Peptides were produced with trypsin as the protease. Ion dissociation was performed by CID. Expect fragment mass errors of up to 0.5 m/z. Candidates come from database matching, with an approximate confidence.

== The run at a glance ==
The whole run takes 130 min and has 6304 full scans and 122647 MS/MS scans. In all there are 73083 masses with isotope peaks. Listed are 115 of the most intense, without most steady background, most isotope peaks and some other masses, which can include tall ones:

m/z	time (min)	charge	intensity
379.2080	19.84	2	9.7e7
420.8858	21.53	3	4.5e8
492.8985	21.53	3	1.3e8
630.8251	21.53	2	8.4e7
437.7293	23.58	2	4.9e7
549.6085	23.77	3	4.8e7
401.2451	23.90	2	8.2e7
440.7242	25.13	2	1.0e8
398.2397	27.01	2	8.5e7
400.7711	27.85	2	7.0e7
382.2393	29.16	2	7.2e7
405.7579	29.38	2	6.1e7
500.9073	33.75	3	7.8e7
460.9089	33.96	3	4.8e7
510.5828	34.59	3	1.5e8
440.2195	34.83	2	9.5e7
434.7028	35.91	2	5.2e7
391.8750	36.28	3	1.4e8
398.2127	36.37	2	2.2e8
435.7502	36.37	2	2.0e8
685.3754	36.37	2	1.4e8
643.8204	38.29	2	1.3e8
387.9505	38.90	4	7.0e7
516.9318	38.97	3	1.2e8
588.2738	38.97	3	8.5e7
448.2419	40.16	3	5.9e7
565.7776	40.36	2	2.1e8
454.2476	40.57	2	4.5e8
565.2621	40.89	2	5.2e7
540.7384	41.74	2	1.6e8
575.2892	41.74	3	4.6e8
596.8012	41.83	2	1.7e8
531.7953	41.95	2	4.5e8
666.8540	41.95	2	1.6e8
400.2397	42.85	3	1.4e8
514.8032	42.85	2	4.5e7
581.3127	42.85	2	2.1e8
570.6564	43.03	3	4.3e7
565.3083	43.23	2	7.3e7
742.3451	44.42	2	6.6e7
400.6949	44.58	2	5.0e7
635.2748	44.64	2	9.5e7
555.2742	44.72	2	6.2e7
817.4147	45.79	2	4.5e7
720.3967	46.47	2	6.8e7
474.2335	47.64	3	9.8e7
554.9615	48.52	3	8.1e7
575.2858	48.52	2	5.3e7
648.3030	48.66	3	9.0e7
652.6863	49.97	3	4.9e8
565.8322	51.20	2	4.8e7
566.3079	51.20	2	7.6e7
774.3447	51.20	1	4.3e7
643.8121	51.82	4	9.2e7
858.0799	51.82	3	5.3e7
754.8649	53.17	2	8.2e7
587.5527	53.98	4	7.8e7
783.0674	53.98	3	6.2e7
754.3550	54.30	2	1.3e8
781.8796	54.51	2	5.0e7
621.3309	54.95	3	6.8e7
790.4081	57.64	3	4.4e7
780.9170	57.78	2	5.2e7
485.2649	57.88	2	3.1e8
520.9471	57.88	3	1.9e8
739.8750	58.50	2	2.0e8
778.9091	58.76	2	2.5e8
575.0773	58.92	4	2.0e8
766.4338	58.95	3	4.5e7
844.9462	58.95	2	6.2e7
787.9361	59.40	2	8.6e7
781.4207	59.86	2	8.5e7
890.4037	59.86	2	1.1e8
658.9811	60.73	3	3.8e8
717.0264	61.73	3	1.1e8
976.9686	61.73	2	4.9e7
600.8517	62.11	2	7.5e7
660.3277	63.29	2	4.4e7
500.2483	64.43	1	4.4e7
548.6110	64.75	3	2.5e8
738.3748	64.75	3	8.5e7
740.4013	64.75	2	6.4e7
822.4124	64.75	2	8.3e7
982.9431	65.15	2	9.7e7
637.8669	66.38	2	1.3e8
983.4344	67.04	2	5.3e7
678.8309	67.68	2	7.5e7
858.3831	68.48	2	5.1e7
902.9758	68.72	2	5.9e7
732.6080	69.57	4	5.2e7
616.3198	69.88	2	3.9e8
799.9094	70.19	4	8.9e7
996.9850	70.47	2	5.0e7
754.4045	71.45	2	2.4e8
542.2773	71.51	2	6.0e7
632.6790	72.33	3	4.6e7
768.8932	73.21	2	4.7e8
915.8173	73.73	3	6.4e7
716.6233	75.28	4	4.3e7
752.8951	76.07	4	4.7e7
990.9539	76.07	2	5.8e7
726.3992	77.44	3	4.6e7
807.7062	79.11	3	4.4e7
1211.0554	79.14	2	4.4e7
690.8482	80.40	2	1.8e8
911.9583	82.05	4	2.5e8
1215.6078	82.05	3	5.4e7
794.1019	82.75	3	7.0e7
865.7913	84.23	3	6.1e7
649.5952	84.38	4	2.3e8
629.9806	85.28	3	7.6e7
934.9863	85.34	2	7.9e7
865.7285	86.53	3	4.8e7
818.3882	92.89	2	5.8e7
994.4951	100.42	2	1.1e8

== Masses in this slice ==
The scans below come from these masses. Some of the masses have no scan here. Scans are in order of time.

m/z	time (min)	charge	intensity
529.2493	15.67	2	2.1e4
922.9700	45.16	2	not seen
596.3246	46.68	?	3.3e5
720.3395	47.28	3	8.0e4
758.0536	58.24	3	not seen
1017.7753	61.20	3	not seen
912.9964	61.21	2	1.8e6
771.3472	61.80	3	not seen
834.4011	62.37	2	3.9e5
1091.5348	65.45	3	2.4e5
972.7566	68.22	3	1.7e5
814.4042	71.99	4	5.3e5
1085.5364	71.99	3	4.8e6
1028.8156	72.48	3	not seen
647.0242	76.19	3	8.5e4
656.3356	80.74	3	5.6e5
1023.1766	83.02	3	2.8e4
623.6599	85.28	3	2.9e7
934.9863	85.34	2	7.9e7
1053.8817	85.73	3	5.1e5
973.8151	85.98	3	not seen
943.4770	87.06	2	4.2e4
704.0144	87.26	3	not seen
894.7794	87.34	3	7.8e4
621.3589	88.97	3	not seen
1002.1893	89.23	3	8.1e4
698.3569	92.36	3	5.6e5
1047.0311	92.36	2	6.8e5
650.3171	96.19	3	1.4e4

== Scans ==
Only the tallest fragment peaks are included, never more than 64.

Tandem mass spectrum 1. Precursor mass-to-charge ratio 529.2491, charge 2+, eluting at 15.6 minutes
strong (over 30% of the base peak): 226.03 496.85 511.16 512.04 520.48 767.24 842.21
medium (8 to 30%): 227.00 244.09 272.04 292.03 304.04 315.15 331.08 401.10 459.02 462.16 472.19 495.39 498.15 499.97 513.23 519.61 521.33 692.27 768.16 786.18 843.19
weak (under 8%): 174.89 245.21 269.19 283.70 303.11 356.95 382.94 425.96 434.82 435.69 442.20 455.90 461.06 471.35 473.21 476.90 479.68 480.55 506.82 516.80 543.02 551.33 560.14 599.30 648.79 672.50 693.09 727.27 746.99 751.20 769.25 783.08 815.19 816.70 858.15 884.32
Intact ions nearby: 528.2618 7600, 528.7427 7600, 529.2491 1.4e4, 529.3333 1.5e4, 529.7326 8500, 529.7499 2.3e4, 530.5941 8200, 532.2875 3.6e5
Labelled peaks: 174.89 (y1) | 272.04 (y2) | 401.10 (y3) | 498.15 (y4) | 599.30 (y5) | 727.27 (y6) | 842.21 (y7) | 331.08 (b3) | 459.02 (b4) | 560.14 (b5) | 786.18 (b7) | 543.02 (b5-NH3) | 303.11 (a3) | 520.48 (p-H2O++) | 843.19 (y7 13C)
Peptide call: SQDQTPEPR
Confidence in the match: very strong, 99%
Not ruled out: nothing close

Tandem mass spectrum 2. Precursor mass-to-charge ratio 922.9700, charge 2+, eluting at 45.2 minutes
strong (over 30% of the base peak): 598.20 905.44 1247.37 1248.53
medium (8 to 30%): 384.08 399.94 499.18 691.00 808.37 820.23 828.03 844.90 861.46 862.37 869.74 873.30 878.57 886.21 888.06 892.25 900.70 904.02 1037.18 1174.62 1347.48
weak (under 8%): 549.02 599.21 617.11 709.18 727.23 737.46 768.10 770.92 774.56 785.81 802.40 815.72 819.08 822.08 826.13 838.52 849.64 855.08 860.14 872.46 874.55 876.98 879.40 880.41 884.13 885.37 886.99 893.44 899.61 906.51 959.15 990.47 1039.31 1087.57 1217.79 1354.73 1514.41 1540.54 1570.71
Labelled peaks: 1037.18 (y11) | 1247.37 (y13) | 815.72 (y17++) | 873.30 (y18++) | 399.94 (b4) | 499.18 (b5) | 598.20 (b6) | 808.37 (b8) | 1540.54 (b16) | 892.25 (y9-NH3) | 861.46 (b9-H2O) | 862.37 (b9-NH3) | 599.21 (b6 13C) | 893.44 (y9-NH3 13C) | 1248.53 (y13 13C)
Peptide call: VDKGVVPLAGTDGETTTQG
Confidence in the match: very strong, 99%
Not ruled out: nothing close

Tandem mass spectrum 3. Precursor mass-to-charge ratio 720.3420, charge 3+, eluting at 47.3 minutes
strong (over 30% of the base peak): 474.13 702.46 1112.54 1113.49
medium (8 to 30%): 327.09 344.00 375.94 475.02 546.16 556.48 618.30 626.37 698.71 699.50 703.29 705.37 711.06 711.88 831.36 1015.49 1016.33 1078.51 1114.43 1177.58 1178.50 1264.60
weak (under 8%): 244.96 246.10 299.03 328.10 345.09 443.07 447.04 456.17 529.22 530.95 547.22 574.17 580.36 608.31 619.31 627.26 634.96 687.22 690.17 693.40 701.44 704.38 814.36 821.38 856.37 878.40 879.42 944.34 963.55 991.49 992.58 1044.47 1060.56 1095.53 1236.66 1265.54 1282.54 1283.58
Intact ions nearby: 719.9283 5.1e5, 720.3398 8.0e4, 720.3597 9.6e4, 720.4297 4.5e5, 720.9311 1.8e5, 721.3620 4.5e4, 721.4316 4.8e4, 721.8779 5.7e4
Labelled peaks: 246.10 (y2) | 618.30 (b6) | 705.37 (b7) | 1078.51 (b11) | 992.58 (b20++) | 327.09 (b3-H2O) | 1060.56 (b11-H2O) | 619.31 (b6 13C)
Peptide call: SRTGSESSQTGTSTTSSRNAR via the M+1 peak
Confidence in the match: moderate, 75%
Not ruled out: something else (very weak, 25%)

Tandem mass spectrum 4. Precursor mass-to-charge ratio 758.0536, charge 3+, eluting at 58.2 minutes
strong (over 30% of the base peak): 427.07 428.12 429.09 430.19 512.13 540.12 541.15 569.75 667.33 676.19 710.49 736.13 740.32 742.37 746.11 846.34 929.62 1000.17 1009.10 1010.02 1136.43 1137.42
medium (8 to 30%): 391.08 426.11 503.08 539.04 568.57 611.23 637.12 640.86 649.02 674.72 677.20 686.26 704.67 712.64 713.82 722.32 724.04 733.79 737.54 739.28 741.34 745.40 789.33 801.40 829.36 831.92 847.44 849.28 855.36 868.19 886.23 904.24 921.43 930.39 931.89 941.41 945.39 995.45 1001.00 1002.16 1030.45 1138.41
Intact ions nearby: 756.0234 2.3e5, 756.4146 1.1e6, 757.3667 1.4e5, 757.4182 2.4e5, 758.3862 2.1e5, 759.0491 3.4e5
Labelled peaks: nothing assigned
Peptide call: not identified

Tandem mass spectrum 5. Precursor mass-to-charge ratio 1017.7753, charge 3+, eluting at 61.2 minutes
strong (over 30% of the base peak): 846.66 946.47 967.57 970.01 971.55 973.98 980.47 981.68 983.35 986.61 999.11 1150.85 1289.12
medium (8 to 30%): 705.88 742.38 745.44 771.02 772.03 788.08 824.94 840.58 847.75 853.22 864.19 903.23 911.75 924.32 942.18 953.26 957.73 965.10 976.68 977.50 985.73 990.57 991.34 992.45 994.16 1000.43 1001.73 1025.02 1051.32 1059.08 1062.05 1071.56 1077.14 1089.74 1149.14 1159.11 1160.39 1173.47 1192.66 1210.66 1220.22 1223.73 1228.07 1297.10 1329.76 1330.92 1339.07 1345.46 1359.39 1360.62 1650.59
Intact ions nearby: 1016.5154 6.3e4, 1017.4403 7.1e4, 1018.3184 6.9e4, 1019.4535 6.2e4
Labelled peaks: nothing assigned
Peptide call: not identified

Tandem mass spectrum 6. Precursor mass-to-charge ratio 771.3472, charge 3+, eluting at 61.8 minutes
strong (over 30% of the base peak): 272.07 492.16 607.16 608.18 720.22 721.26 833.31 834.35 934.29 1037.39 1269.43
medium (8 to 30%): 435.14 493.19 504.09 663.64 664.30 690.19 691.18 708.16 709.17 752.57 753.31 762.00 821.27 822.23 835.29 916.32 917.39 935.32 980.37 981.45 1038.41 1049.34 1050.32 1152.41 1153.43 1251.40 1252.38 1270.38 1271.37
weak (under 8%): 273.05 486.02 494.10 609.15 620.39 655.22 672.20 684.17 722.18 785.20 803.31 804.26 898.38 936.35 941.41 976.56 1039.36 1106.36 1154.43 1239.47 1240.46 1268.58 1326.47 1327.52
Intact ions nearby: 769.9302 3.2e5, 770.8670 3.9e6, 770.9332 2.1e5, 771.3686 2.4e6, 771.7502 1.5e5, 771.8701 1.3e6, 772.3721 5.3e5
Labelled peaks: nothing assigned
Peptide call: unknown

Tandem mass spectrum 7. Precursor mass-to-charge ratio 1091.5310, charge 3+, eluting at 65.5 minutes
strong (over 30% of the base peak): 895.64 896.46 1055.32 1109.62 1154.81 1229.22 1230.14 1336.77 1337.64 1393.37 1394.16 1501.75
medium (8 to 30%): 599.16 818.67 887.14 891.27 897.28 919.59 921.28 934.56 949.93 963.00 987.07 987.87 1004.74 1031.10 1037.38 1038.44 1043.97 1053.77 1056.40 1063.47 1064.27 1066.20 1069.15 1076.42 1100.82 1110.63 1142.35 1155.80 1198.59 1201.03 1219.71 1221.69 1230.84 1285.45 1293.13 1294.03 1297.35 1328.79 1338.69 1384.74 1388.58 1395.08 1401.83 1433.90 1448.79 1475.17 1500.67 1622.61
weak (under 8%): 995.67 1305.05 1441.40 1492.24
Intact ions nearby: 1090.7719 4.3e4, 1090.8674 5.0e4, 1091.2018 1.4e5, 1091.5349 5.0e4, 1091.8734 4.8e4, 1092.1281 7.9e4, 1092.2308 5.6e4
Labelled peaks: 895.64 (y16++) | 1037.38 (y19++) | 1201.03 (y22++) | 1294.03 (y24++) | 1337.64 (y25++) | 1501.75 (y28++) | 599.16 (b6) | 934.56 (b19++) | 1388.58 (y12-NH3) | 995.67 (y28-H2O+++)
Peptide call: AAQSQLSQ(+0.98)GDLVVAIDGVNTDTM(+15.99)THLEAQN(+0.98)K
Confidence in the match: very weak, 25%
Not ruled out: AAQSQLSQGDLVVAIDGVNTDTM(+15.99)THLEAQ(+0.98)NK via the M+1 peak (very weak, 20%); AAQSQLSQ(+0.98)GDLVVAIDGVNTDTM(+15.99)THLEAQ(+0.98)NK (very weak, 15%); AAQSQLSQ(+0.98)GDLVVAIDGVN(+0.98)TDTM(+15.99)THLEAQNK (very weak, 5%); something else (very weak, 35%)

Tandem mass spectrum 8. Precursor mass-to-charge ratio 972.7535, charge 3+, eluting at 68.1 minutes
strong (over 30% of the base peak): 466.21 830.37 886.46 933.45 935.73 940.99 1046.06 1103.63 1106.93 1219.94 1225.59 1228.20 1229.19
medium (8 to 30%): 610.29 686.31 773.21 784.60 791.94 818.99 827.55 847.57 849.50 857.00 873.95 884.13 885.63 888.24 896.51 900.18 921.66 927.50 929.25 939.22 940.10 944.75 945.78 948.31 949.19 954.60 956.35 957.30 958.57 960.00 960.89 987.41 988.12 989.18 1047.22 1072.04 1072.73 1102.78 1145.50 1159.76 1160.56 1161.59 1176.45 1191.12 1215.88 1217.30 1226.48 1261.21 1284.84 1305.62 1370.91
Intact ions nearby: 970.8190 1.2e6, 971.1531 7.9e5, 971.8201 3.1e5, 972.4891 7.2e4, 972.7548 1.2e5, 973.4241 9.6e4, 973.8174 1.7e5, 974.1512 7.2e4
Labelled peaks: 466.21 (y3) | 773.21 (y6) | 873.95 (y7) | 989.18 (y8) | 1046.06 (y9) | 988.12 (y18++) | 940.99 (b7) | 885.63 (b15++) | 935.73 (b16++) | 1072.04 (b19++) | 1225.59 (b22++) | 1370.91 (b24++) | 1047.22 (y9 13C)
Peptide call: QVYEEEYGSNLEDDVVGDTSGYYQR via the M+1 peak
Confidence in the match: moderate, 75%
Not ruled out: QVYEEEYGSN(+0.98)LEDDVVGDTSGYYQR (very weak, 15%); something else (very weak, 10%)
Deamidation and a 13C precursor both add about 1 Da.

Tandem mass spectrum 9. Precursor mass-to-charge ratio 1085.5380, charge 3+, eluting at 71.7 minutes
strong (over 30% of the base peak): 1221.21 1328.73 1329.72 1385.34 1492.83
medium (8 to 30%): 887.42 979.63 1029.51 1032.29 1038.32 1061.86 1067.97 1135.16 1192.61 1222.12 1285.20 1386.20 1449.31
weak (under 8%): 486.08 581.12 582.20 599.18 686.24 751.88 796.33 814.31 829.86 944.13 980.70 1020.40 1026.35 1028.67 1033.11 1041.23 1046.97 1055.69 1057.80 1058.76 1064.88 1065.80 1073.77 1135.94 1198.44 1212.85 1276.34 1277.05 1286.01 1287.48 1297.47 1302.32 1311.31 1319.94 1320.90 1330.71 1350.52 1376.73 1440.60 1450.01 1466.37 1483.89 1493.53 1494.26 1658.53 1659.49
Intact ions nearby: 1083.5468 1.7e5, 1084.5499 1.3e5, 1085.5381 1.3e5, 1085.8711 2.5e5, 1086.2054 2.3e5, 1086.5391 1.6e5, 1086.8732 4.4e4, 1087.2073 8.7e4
Labelled peaks: 1287.48 (y11) | 751.88 (y13++) | 829.86 (y15++) | 887.42 (y16++) | 944.13 (y17++) | 979.63 (y18++) | 1135.16 (y21++) | 1192.61 (y22++) | 1221.21 (y23++) | 1285.20 (y24++) | 1328.73 (y25++) | 1385.34 (y26++) | 1449.31 (y27++) | 1492.83 (y28++) | 1038.32 (y29+++) | 1061.86 (y30+++) | 486.08 (b5) | 599.18 (b6) | 814.31 (b8) | 1032.29 (y29-H2O+++) | 582.20 (b6-NH3) | 796.33 (b8-H2O)
Peptide call: AAQSQLSQGDLVVAIDGVNTDTMTHLEAQNK
Confidence in the match: very strong, 99%
Not ruled out: nothing close

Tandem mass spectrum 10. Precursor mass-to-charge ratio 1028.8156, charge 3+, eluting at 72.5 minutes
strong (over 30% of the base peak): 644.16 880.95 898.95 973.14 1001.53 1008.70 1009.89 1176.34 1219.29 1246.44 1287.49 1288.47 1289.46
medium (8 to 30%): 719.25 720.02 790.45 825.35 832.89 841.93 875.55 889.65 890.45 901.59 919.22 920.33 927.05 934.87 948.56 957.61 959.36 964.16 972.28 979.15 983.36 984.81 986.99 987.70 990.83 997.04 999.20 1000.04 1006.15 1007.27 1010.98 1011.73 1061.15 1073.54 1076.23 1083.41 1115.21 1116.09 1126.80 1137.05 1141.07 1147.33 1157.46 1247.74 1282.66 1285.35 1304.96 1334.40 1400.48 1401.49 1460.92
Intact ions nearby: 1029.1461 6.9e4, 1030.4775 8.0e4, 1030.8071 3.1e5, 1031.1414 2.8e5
Labelled peaks: 719.25 (y7) | 790.45 (y8) | 1287.49 (y13) | 964.16 (y19++) | 973.14 (b8) | 1157.46 (b10) | 841.93 (b15++) | 898.95 (b16++) | 990.83 (b18++) | 1288.47 (y13 13C)
Peptide call: THTTC(+57.02)PDC(+57.02)PSPIDLSNPSALEAATESLAK via the M+1 peak
Confidence in the match: strong, 85%
Not ruled out: something else (very weak, 15%)

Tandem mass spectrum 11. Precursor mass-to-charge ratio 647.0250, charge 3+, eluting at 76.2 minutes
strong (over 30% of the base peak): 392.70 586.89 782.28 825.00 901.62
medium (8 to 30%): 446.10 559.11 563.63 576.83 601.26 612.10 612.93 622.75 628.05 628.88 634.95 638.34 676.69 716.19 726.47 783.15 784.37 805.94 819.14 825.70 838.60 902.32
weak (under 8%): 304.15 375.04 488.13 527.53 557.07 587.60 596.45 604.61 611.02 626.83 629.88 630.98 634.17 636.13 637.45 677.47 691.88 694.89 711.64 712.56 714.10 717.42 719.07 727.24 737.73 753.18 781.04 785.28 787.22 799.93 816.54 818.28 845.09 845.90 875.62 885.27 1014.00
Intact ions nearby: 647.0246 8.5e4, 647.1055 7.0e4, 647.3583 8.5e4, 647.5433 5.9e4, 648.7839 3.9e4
Labelled peaks: 304.15 (y2) | 716.19 (y6) | 576.83 (b10++) | 676.69 (b12++) | 726.47 (b13++)
Peptide call: RWLVLCNPGLAEVIAER
Confidence in the match: very strong, 98%
Not ruled out: nothing close

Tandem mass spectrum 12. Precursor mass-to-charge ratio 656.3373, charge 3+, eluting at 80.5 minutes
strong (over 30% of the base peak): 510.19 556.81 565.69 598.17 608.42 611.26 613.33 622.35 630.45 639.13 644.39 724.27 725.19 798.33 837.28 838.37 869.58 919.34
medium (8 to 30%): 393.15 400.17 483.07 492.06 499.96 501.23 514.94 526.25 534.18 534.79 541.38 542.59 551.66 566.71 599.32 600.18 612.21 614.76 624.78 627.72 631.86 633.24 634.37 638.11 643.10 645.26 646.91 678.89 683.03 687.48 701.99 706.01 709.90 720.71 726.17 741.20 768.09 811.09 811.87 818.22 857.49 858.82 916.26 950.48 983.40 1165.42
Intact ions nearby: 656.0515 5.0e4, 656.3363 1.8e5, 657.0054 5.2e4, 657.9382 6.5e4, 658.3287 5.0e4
Labelled peaks: 510.19 (y4) | 611.26 (y5) | 724.27 (y6) | 837.28 (y7) | 950.48 (y8) | 526.25 (y9++) | 400.17 (b3) | 916.26 (b8) | 565.69 (b10++) | 622.35 (b11++) | 678.89 (b12++) | 556.81 (b10-H2O++) | 613.33 (b11-H2O++) | 612.21 (y5 13C) | 725.19 (y6 13C) | 838.37 (y7 13C)
Peptide call: HDFKDGICTLLITEFSK
Confidence in the match: very strong, 99%
Not ruled out: nothing close

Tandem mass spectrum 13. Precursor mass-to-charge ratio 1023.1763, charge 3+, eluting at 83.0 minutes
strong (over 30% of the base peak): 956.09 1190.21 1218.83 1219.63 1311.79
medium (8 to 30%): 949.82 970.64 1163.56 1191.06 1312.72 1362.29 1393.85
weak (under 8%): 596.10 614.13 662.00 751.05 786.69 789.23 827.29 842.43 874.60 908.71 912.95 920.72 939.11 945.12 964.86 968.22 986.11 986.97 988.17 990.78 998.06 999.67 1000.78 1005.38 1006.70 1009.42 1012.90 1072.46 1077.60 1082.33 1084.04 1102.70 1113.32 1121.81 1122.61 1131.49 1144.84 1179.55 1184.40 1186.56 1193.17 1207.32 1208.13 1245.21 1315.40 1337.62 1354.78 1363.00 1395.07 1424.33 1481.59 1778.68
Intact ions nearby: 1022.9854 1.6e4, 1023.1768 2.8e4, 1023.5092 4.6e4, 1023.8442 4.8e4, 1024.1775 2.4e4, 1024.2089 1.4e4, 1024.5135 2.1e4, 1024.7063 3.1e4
Labelled peaks: 920.72 (y15++) | 956.09 (y16++) | 1190.21 (y21++) | 1218.83 (y22++) | 1311.79 (y23++) | 1362.29 (y24++) | 970.64 (y25+++)
Peptide call: ASWTWGPEGQGAILLVNC(+57.02)DRDTPWLPK
Confidence in the match: strong, 90%
Not ruled out: nothing close

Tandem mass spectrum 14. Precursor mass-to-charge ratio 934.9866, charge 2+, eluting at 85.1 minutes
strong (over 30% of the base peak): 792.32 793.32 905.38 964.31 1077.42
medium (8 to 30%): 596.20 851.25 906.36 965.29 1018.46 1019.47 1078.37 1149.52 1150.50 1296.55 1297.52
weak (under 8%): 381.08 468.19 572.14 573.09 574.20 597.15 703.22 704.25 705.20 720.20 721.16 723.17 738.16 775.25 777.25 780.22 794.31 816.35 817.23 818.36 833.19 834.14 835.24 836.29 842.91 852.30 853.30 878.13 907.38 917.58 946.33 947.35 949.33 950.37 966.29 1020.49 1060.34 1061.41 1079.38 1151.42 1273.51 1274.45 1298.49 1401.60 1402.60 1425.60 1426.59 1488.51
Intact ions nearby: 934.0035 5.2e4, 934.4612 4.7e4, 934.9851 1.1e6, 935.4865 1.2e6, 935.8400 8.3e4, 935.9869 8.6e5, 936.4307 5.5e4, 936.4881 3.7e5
Labelled peaks: 381.08 (y3) | 468.19 (y4) | 596.20 (y6) | 792.32 (y8) | 905.38 (y9) | 1018.46 (y10) | 1149.52 (y11) | 1296.55 (y12) | 1425.60 (y13) | 777.25 (y14++) | 842.91 (y15++) | 573.09 (b5) | 720.20 (b6) | 851.25 (b7) | 964.31 (b8) | 1077.42 (b9) | 1273.51 (b11) | 1401.60 (b13) | 775.25 (y8-NH3) | 703.22 (b6-NH3) | 833.19 (b7-H2O) | 834.14 (b7-NH3) | 946.33 (b8-H2O) | 1060.34 (b9-NH3) | 597.15 (y6 13C) | 721.16 (b6 13C) | 793.32 (y8 13C) | 835.24 (b7-NH3 13C) | 852.30 (b7 13C) | 906.36 (y9 13C) | 965.29 (b8 13C) | 1019.47 (y10 13C) | 1061.41 (b9-NH3 13C) | 1078.37 (b9 13C) | 1150.50 (y11 13C) | 1274.45 (b11 13C) | 1297.52 (y12 13C) | 1402.60 (b13 13C) | 1426.59 (y13 13C)
Peptide call: LAMQEFMILPVGASSFK
Confidence in the match: very strong, 99%
Not ruled out: nothing close

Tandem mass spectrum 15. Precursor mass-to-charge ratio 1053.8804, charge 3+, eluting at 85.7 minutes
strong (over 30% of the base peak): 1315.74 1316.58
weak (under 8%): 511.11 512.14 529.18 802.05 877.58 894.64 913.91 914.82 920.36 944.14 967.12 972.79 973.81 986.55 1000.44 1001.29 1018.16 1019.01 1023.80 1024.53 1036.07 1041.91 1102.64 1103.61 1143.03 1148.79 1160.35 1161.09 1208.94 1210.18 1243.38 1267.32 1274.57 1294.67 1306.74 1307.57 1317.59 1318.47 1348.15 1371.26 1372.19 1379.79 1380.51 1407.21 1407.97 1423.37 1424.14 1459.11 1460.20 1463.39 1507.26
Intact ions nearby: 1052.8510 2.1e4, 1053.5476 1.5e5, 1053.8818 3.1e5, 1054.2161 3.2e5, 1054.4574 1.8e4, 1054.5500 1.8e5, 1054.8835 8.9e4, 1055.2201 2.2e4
Labelled peaks: 894.64 (y17++) | 1102.64 (y21++) | 1160.35 (y22++) | 1267.32 (y24++) | 1315.74 (y25++) | 877.58 (y25+++) | 1379.79 (y26++) | 1423.37 (y27++) | 1459.11 (y28++) | 529.18 (b5) | 1407.21 (b27++) | 1306.74 (y25-H2O++)
Peptide call: ELASQPDVDGFLVGGASLKPEFVDIIN(+0.98)AKQ via the M+1 peak
Confidence in the match: strong, 90%
Not ruled out: nothing close

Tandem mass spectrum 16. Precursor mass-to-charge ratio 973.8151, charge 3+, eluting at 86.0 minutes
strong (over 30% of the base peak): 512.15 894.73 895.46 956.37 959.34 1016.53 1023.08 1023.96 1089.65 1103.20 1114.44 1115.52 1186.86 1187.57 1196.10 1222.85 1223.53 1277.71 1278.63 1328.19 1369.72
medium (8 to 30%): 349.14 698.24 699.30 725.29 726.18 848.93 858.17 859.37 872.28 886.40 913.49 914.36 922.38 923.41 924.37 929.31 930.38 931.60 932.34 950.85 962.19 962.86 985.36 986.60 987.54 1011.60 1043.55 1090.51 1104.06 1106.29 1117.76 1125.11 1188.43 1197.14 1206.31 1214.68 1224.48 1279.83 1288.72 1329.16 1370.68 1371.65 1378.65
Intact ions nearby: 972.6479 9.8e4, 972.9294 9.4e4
Labelled peaks: 349.14 (y3) | 512.15 (y4) | 698.24 (y6) | 858.17 (y7) | 929.31 (y8) | 1043.55 (y9) | 1206.31 (y10) | 1023.08 (y17++) | 725.29 (b8) | 872.28 (b9) | 985.36 (b10) | 1114.44 (b11) | 726.18 (b8 13C) | 1115.52 (b11 13C)
Peptide call: LAAAMPVAFLEP(+15.99)QLNEYNAC(+57.02)SVYTTK via the M+2 peak
Confidence in the match: weak, 45%
Not ruled out: LAAAM(+15.99)PVAFLEPQLNEYNAC(+57.02)SVYTTK via the M+2 peak (very weak, 15%); LAAAM(+15.99)PVAFLEPQLN(+0.98)EYNAC(+57.02)SVYTTK via the M+1 peak (very weak, 10%); LAAAM(+15.99)PVAFLEPQ(+0.98)LNEYNAC(+57.02)SVYTTK via the M+1 peak (very weak, 10%); something else (very weak, 20%)

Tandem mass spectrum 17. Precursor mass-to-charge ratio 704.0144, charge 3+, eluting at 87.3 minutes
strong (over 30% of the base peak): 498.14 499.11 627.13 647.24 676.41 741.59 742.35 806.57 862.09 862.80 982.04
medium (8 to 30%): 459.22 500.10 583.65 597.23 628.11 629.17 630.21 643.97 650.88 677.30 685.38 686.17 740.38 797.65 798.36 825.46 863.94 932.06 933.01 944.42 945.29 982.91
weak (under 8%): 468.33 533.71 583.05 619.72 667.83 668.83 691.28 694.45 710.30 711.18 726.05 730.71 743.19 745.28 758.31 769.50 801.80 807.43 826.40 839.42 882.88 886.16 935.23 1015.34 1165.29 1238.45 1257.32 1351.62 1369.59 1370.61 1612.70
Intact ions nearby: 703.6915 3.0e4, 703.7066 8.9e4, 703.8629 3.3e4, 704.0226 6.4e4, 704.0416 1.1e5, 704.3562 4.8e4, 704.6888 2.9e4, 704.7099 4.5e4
Labelled peaks: 459.22 (y4) | 629.17 (y6) | 758.31 (y7) | 944.42 (y8) | 935.23 (b9) | 468.33 (b9++) | 533.71 (b10++) | 1165.29 (b11) | 583.65 (b11++) | 1351.62 (b12) | 676.41 (b12++) | 769.50 (b14++) | 882.88 (b16++) | 932.06 (b17++) | 982.04 (b18++) | 740.38 (y7-H2O or b13++)
Peptide call: YM(+15.99)NSGPVVAMVWEGLNVVK via the M+1 peak
Confidence in the match: very weak, 30%
Not ruled out: something else (moderate, 70%)

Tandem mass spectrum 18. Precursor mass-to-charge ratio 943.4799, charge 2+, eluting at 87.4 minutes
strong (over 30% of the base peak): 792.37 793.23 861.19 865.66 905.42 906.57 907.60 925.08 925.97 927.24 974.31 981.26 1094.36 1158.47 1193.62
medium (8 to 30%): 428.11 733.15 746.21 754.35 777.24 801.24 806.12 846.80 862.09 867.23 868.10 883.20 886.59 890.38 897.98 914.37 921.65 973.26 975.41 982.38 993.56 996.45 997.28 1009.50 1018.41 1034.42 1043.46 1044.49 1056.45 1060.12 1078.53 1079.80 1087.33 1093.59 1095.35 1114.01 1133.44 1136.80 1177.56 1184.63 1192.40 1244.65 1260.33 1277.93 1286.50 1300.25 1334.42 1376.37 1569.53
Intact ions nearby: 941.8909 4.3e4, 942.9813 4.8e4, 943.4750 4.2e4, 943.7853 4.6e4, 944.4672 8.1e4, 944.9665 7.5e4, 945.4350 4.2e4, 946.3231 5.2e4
Labelled peaks: nothing assigned
Peptide call: no reliable match

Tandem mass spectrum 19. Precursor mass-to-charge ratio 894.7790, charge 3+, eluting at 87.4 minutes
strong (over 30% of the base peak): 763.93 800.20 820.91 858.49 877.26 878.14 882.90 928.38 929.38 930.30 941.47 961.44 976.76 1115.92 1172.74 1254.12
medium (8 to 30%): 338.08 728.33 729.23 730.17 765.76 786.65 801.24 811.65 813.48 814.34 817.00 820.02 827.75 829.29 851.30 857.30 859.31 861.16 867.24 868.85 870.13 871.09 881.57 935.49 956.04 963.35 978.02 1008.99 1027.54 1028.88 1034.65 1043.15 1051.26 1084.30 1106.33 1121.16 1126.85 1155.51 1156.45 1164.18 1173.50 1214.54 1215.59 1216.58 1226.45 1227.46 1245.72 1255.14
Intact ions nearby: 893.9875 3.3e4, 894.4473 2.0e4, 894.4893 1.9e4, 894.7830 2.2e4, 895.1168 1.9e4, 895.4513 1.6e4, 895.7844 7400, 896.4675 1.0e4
Labelled peaks: 338.08 (y2) | 800.20 (y6) | 928.38 (y7) | 1155.51 (y9) | 1226.45 (y10) | 963.35 (y16++) | 1027.54 (y17++) | 763.93 (b14++) | 820.91 (b15++) | 877.26 (b16++) | 941.47 (b17++) | 976.76 (b18++) | 1034.65 (b19++) | 1115.92 (b20++) | 1172.74 (b21++) | 1254.12 (b22++) | 728.33 (b13++ or a7) | 801.24 (y6 13C)
Peptide call: LLNN(+0.98)GDKWEAEIAANIQADYLYR via the M+1 peak
Confidence in the match: moderate, 75%
Not ruled out: LLN(+0.98)NGDKWEAEIAANIQADYLYR via the M+1 peak (very weak, 15%)

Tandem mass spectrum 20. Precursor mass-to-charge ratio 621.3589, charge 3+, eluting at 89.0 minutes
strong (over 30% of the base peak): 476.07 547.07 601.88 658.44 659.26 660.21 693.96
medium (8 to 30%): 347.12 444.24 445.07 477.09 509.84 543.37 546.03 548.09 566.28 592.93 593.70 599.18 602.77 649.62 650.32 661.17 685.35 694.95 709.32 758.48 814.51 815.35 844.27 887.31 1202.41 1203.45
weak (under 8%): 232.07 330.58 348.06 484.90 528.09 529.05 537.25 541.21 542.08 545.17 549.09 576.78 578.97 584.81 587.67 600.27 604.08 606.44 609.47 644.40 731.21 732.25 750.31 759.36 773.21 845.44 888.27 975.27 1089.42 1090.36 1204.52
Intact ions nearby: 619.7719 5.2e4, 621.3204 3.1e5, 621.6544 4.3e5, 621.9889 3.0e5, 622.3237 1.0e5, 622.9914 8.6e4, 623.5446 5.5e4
Labelled peaks: nothing assigned
Peptide call: none found

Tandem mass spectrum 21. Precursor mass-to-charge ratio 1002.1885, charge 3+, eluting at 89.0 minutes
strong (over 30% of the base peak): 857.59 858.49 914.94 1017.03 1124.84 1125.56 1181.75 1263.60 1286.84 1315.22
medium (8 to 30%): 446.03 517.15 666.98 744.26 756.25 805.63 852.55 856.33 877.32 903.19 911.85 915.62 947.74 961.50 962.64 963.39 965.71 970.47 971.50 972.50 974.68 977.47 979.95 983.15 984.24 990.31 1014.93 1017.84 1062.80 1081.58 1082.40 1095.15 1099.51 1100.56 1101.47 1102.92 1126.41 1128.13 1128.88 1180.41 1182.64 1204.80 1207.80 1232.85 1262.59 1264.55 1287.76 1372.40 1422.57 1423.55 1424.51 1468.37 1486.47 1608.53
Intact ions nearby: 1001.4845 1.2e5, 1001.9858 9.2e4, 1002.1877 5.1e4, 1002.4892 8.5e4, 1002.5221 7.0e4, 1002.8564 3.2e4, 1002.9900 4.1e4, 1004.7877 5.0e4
Labelled peaks: 977.47 (y8) | 1204.80 (y10) | 666.98 (y11++) | 911.85 (y15++) | 1017.03 (y17++) | 1081.58 (y18++) | 1125.56 (y19++) | 1181.75 (y20++) | 1286.84 (y22++) | 858.49 (y22+++) | 1315.22 (y23++) | 877.32 (y23+++) | 914.94 (y24+++) | 756.25 (b7) | 972.50 (b9) | 1014.93 (b18++) | 1263.60 (b12-H2O) | 1232.85 (b22-H2O++) | 1264.55 (b12-H2O 13C)
Peptide call: FDLGPLLSEPLVLYN(+0.98)QNLSNRPSFNR
Confidence in the match: weak, 50%
Not ruled out: FDLGPLLSEPLVLYNQ(+0.98)NLSNRPSFNR (very weak, 15%); FDLGPLLSEPLVLYNQN(+0.98)LSNRPSFNR (very weak, 10%); FDLGPLLSEPLVLYNQNLSNRPSFN(+0.98)R (very weak, 10%); something else (very weak, 15%)
Same sequence; the site is what is uncertain.

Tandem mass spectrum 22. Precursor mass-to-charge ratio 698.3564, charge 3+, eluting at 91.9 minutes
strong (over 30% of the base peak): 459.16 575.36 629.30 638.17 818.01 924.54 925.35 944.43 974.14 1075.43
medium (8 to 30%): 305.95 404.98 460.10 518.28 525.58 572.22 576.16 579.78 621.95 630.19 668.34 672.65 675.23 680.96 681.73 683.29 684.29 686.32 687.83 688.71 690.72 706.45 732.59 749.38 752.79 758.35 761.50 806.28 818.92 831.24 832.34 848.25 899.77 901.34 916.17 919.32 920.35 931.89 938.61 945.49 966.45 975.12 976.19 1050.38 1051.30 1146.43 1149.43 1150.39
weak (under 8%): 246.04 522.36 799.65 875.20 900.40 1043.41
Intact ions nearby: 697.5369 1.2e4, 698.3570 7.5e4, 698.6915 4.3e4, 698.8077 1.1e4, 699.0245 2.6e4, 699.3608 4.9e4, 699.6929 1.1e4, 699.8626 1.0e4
Labelled peaks: 246.04 (y2) | 459.16 (y4) | 572.22 (y5) | 629.30 (y6) | 758.35 (y7) | 944.43 (y8) | 1043.41 (y9) | 522.36 (y9++) | 672.65 (y12++) | 799.65 (y15++) | 899.77 (y17++) | 749.38 (b7) | 848.25 (b8) | 919.32 (b9) | 1050.38 (b10) | 525.58 (b10++) | 1149.43 (b11) | 575.36 (b11++) | 668.34 (b12++) | 761.50 (b14++) | 818.01 (b15++) | 875.20 (b16++) | 924.54 (b17++) | 974.14 (b18++) | 831.24 (b8-NH3) | 901.34 (b9-H2O) | 630.19 (y6 13C) | 945.49 (y8 13C) | 1150.39 (b11 13C)
Peptide call: YMNSGPVVAMVWEGLNVVK
Confidence in the match: very strong, 99%
Not ruled out: nothing close

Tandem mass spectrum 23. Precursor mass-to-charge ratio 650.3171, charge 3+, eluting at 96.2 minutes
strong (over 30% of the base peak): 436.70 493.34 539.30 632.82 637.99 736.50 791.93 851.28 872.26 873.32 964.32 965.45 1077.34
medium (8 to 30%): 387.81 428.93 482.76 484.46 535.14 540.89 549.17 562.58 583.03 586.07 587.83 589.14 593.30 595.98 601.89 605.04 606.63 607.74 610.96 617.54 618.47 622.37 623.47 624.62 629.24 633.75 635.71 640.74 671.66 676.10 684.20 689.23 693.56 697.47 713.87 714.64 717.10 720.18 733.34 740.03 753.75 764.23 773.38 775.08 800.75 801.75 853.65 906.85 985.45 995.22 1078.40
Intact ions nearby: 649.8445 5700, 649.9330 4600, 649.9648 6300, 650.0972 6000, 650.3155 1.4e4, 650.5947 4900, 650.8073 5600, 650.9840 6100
Relative to scan 14, this peptide measures about 79.97 Da heavier. Shared peaks include scan 14's b6, b7, b8 and b9. Moved by the same mass: scan 14's y6 to 676.10, y8 to 872.26, y9 to 985.45.
Labelled peaks: 676.10 (y6) | 775.08 (y7) | 872.26 (y8) | 436.70 (y8++) | 985.45 (y9) | 493.34 (y9++) | 720.18 (b6) | 851.28 (b7) | 964.32 (b8) | 482.76 (b8++) | 1077.34 (b9) | 539.30 (b9++) | 587.83 (b10++) | 873.32 (y8 13C) | 965.45 (b8 13C) | 1078.40 (b9 13C)
Peptide call: LAMQEFMILPVGAS(+79.97)SFK
Confidence in the match: weak, 60%
Not ruled out: LAMQEFMILPVGASS(+79.97)FK (weak, 40%)
Same sequence; the site is what is uncertain.

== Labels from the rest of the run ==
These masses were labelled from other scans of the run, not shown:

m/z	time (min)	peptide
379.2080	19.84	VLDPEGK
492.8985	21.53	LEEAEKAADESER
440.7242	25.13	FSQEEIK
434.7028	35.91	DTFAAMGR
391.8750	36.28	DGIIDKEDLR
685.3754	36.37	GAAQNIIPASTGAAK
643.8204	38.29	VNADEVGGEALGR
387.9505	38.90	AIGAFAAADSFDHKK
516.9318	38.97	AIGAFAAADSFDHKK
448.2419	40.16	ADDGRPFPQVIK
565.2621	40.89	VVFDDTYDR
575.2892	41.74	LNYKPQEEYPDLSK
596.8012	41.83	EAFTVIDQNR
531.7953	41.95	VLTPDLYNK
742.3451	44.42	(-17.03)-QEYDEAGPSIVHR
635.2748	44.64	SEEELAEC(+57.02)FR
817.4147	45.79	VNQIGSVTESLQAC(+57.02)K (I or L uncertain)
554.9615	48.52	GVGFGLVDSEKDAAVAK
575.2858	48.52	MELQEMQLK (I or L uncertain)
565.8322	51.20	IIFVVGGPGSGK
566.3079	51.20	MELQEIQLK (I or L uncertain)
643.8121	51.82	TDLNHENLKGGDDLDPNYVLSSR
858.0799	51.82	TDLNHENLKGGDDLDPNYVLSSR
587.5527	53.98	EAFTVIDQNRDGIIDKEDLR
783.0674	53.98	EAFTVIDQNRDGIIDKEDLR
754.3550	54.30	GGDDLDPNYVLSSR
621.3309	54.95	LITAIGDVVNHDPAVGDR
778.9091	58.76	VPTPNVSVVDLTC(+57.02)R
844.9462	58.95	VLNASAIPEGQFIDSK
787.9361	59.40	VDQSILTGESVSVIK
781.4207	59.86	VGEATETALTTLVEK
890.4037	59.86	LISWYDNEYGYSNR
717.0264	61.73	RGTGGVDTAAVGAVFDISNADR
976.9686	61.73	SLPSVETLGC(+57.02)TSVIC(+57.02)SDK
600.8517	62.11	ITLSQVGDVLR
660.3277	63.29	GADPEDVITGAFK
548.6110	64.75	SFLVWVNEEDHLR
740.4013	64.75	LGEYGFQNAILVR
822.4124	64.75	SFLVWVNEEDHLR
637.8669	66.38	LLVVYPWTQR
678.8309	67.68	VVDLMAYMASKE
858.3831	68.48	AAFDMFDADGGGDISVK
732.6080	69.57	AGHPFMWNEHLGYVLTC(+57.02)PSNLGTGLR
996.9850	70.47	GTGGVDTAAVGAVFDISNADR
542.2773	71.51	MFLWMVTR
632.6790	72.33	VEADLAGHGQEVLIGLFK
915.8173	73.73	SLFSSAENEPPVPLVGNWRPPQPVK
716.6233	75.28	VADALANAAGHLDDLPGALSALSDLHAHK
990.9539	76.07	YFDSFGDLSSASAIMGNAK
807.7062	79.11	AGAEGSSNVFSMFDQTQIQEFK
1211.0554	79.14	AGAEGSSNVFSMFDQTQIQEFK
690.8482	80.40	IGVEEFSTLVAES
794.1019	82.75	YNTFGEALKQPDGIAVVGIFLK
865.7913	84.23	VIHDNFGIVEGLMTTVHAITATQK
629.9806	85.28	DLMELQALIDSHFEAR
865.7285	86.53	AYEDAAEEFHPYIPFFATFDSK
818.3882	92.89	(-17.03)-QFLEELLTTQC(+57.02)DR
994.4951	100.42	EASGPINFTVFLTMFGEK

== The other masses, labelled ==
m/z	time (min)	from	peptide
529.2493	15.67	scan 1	SQDQTPEPR
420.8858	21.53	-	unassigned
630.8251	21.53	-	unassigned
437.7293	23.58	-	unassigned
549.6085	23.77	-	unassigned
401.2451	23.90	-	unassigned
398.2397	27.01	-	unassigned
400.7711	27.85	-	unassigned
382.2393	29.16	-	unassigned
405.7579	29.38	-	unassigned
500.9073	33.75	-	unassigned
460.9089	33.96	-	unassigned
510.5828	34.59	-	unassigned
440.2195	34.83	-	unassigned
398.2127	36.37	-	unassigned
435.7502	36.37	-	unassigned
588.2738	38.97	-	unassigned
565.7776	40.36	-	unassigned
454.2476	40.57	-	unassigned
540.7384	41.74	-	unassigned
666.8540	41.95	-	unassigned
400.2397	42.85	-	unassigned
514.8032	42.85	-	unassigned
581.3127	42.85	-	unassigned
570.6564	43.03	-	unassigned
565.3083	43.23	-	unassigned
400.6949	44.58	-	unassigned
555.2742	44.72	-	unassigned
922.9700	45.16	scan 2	VDKGVVPLAGTDGETTTQG
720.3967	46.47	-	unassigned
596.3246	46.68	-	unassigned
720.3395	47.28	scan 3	SRTGSESSQTGTSTTSSRNAR via the M+1 peak (uncertain)
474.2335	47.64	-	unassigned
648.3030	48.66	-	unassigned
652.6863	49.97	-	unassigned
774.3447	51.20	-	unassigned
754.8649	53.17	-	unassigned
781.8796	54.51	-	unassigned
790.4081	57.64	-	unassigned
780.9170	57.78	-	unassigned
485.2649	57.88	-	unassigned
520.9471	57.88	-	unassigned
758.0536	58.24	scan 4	unassigned
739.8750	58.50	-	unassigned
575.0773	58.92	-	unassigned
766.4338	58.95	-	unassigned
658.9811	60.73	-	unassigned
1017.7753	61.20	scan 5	unassigned
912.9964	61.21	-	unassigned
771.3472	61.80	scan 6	unassigned
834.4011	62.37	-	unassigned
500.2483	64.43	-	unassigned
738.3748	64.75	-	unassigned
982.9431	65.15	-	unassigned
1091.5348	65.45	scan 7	AAQSQLSQ(+0.98)GDLVVAIDGVNTDTM(+15.99)THLEAQN(+0.98)K (only a guess)
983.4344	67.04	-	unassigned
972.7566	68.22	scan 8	QVYEEEYGSNLEDDVVGDTSGYYQR via the M+1 peak (uncertain)
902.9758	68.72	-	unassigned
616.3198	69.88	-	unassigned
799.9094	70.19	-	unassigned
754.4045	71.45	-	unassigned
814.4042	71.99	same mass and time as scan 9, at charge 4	AAQSQLSQGDLVVAIDGVNTDTMTHLEAQNK
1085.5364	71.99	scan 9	AAQSQLSQGDLVVAIDGVNTDTMTHLEAQNK
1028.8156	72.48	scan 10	THTTC(+57.02)PDC(+57.02)PSPIDLSNPSALEAATESLAK via the M+1 peak
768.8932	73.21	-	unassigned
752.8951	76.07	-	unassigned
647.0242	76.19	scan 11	RWLVLCNPGLAEVIAER
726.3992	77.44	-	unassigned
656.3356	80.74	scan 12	HDFKDGICTLLITEFSK
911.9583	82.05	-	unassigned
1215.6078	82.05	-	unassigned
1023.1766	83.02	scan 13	ASWTWGPEGQGAILLVNC(+57.02)DRDTPWLPK
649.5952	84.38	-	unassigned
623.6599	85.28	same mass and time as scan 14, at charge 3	LAMQEFMILPVGASSFK
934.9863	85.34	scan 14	LAMQEFMILPVGASSFK
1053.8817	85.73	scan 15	ELASQPDVDGFLVGGASLKPEFVDIIN(+0.98)AKQ via the M+1 peak
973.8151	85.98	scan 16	LAAAMPVAFLEP(+15.99)QLNEYNAC(+57.02)SVYTTK via the M+2 peak (only a guess)
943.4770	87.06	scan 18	unassigned
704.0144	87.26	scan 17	YM(+15.99)NSGPVVAMVWEGLNVVK via the M+1 peak (only a guess)
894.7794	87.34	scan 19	LLNN(+0.98)GDKWEAEIAANIQADYLYR via the M+1 peak (uncertain)
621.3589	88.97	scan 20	unassigned
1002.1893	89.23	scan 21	FDLGPLLSEPLVLYN(+0.98)QNLSNRPSFNR (uncertain)
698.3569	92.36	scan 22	YMNSGPVVAMVWEGLNVVK
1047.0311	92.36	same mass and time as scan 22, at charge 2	YMNSGPVVAMVWEGLNVVK
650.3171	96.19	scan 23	LAMQEFMILPVGAS(+79.97)SFK (site uncertain)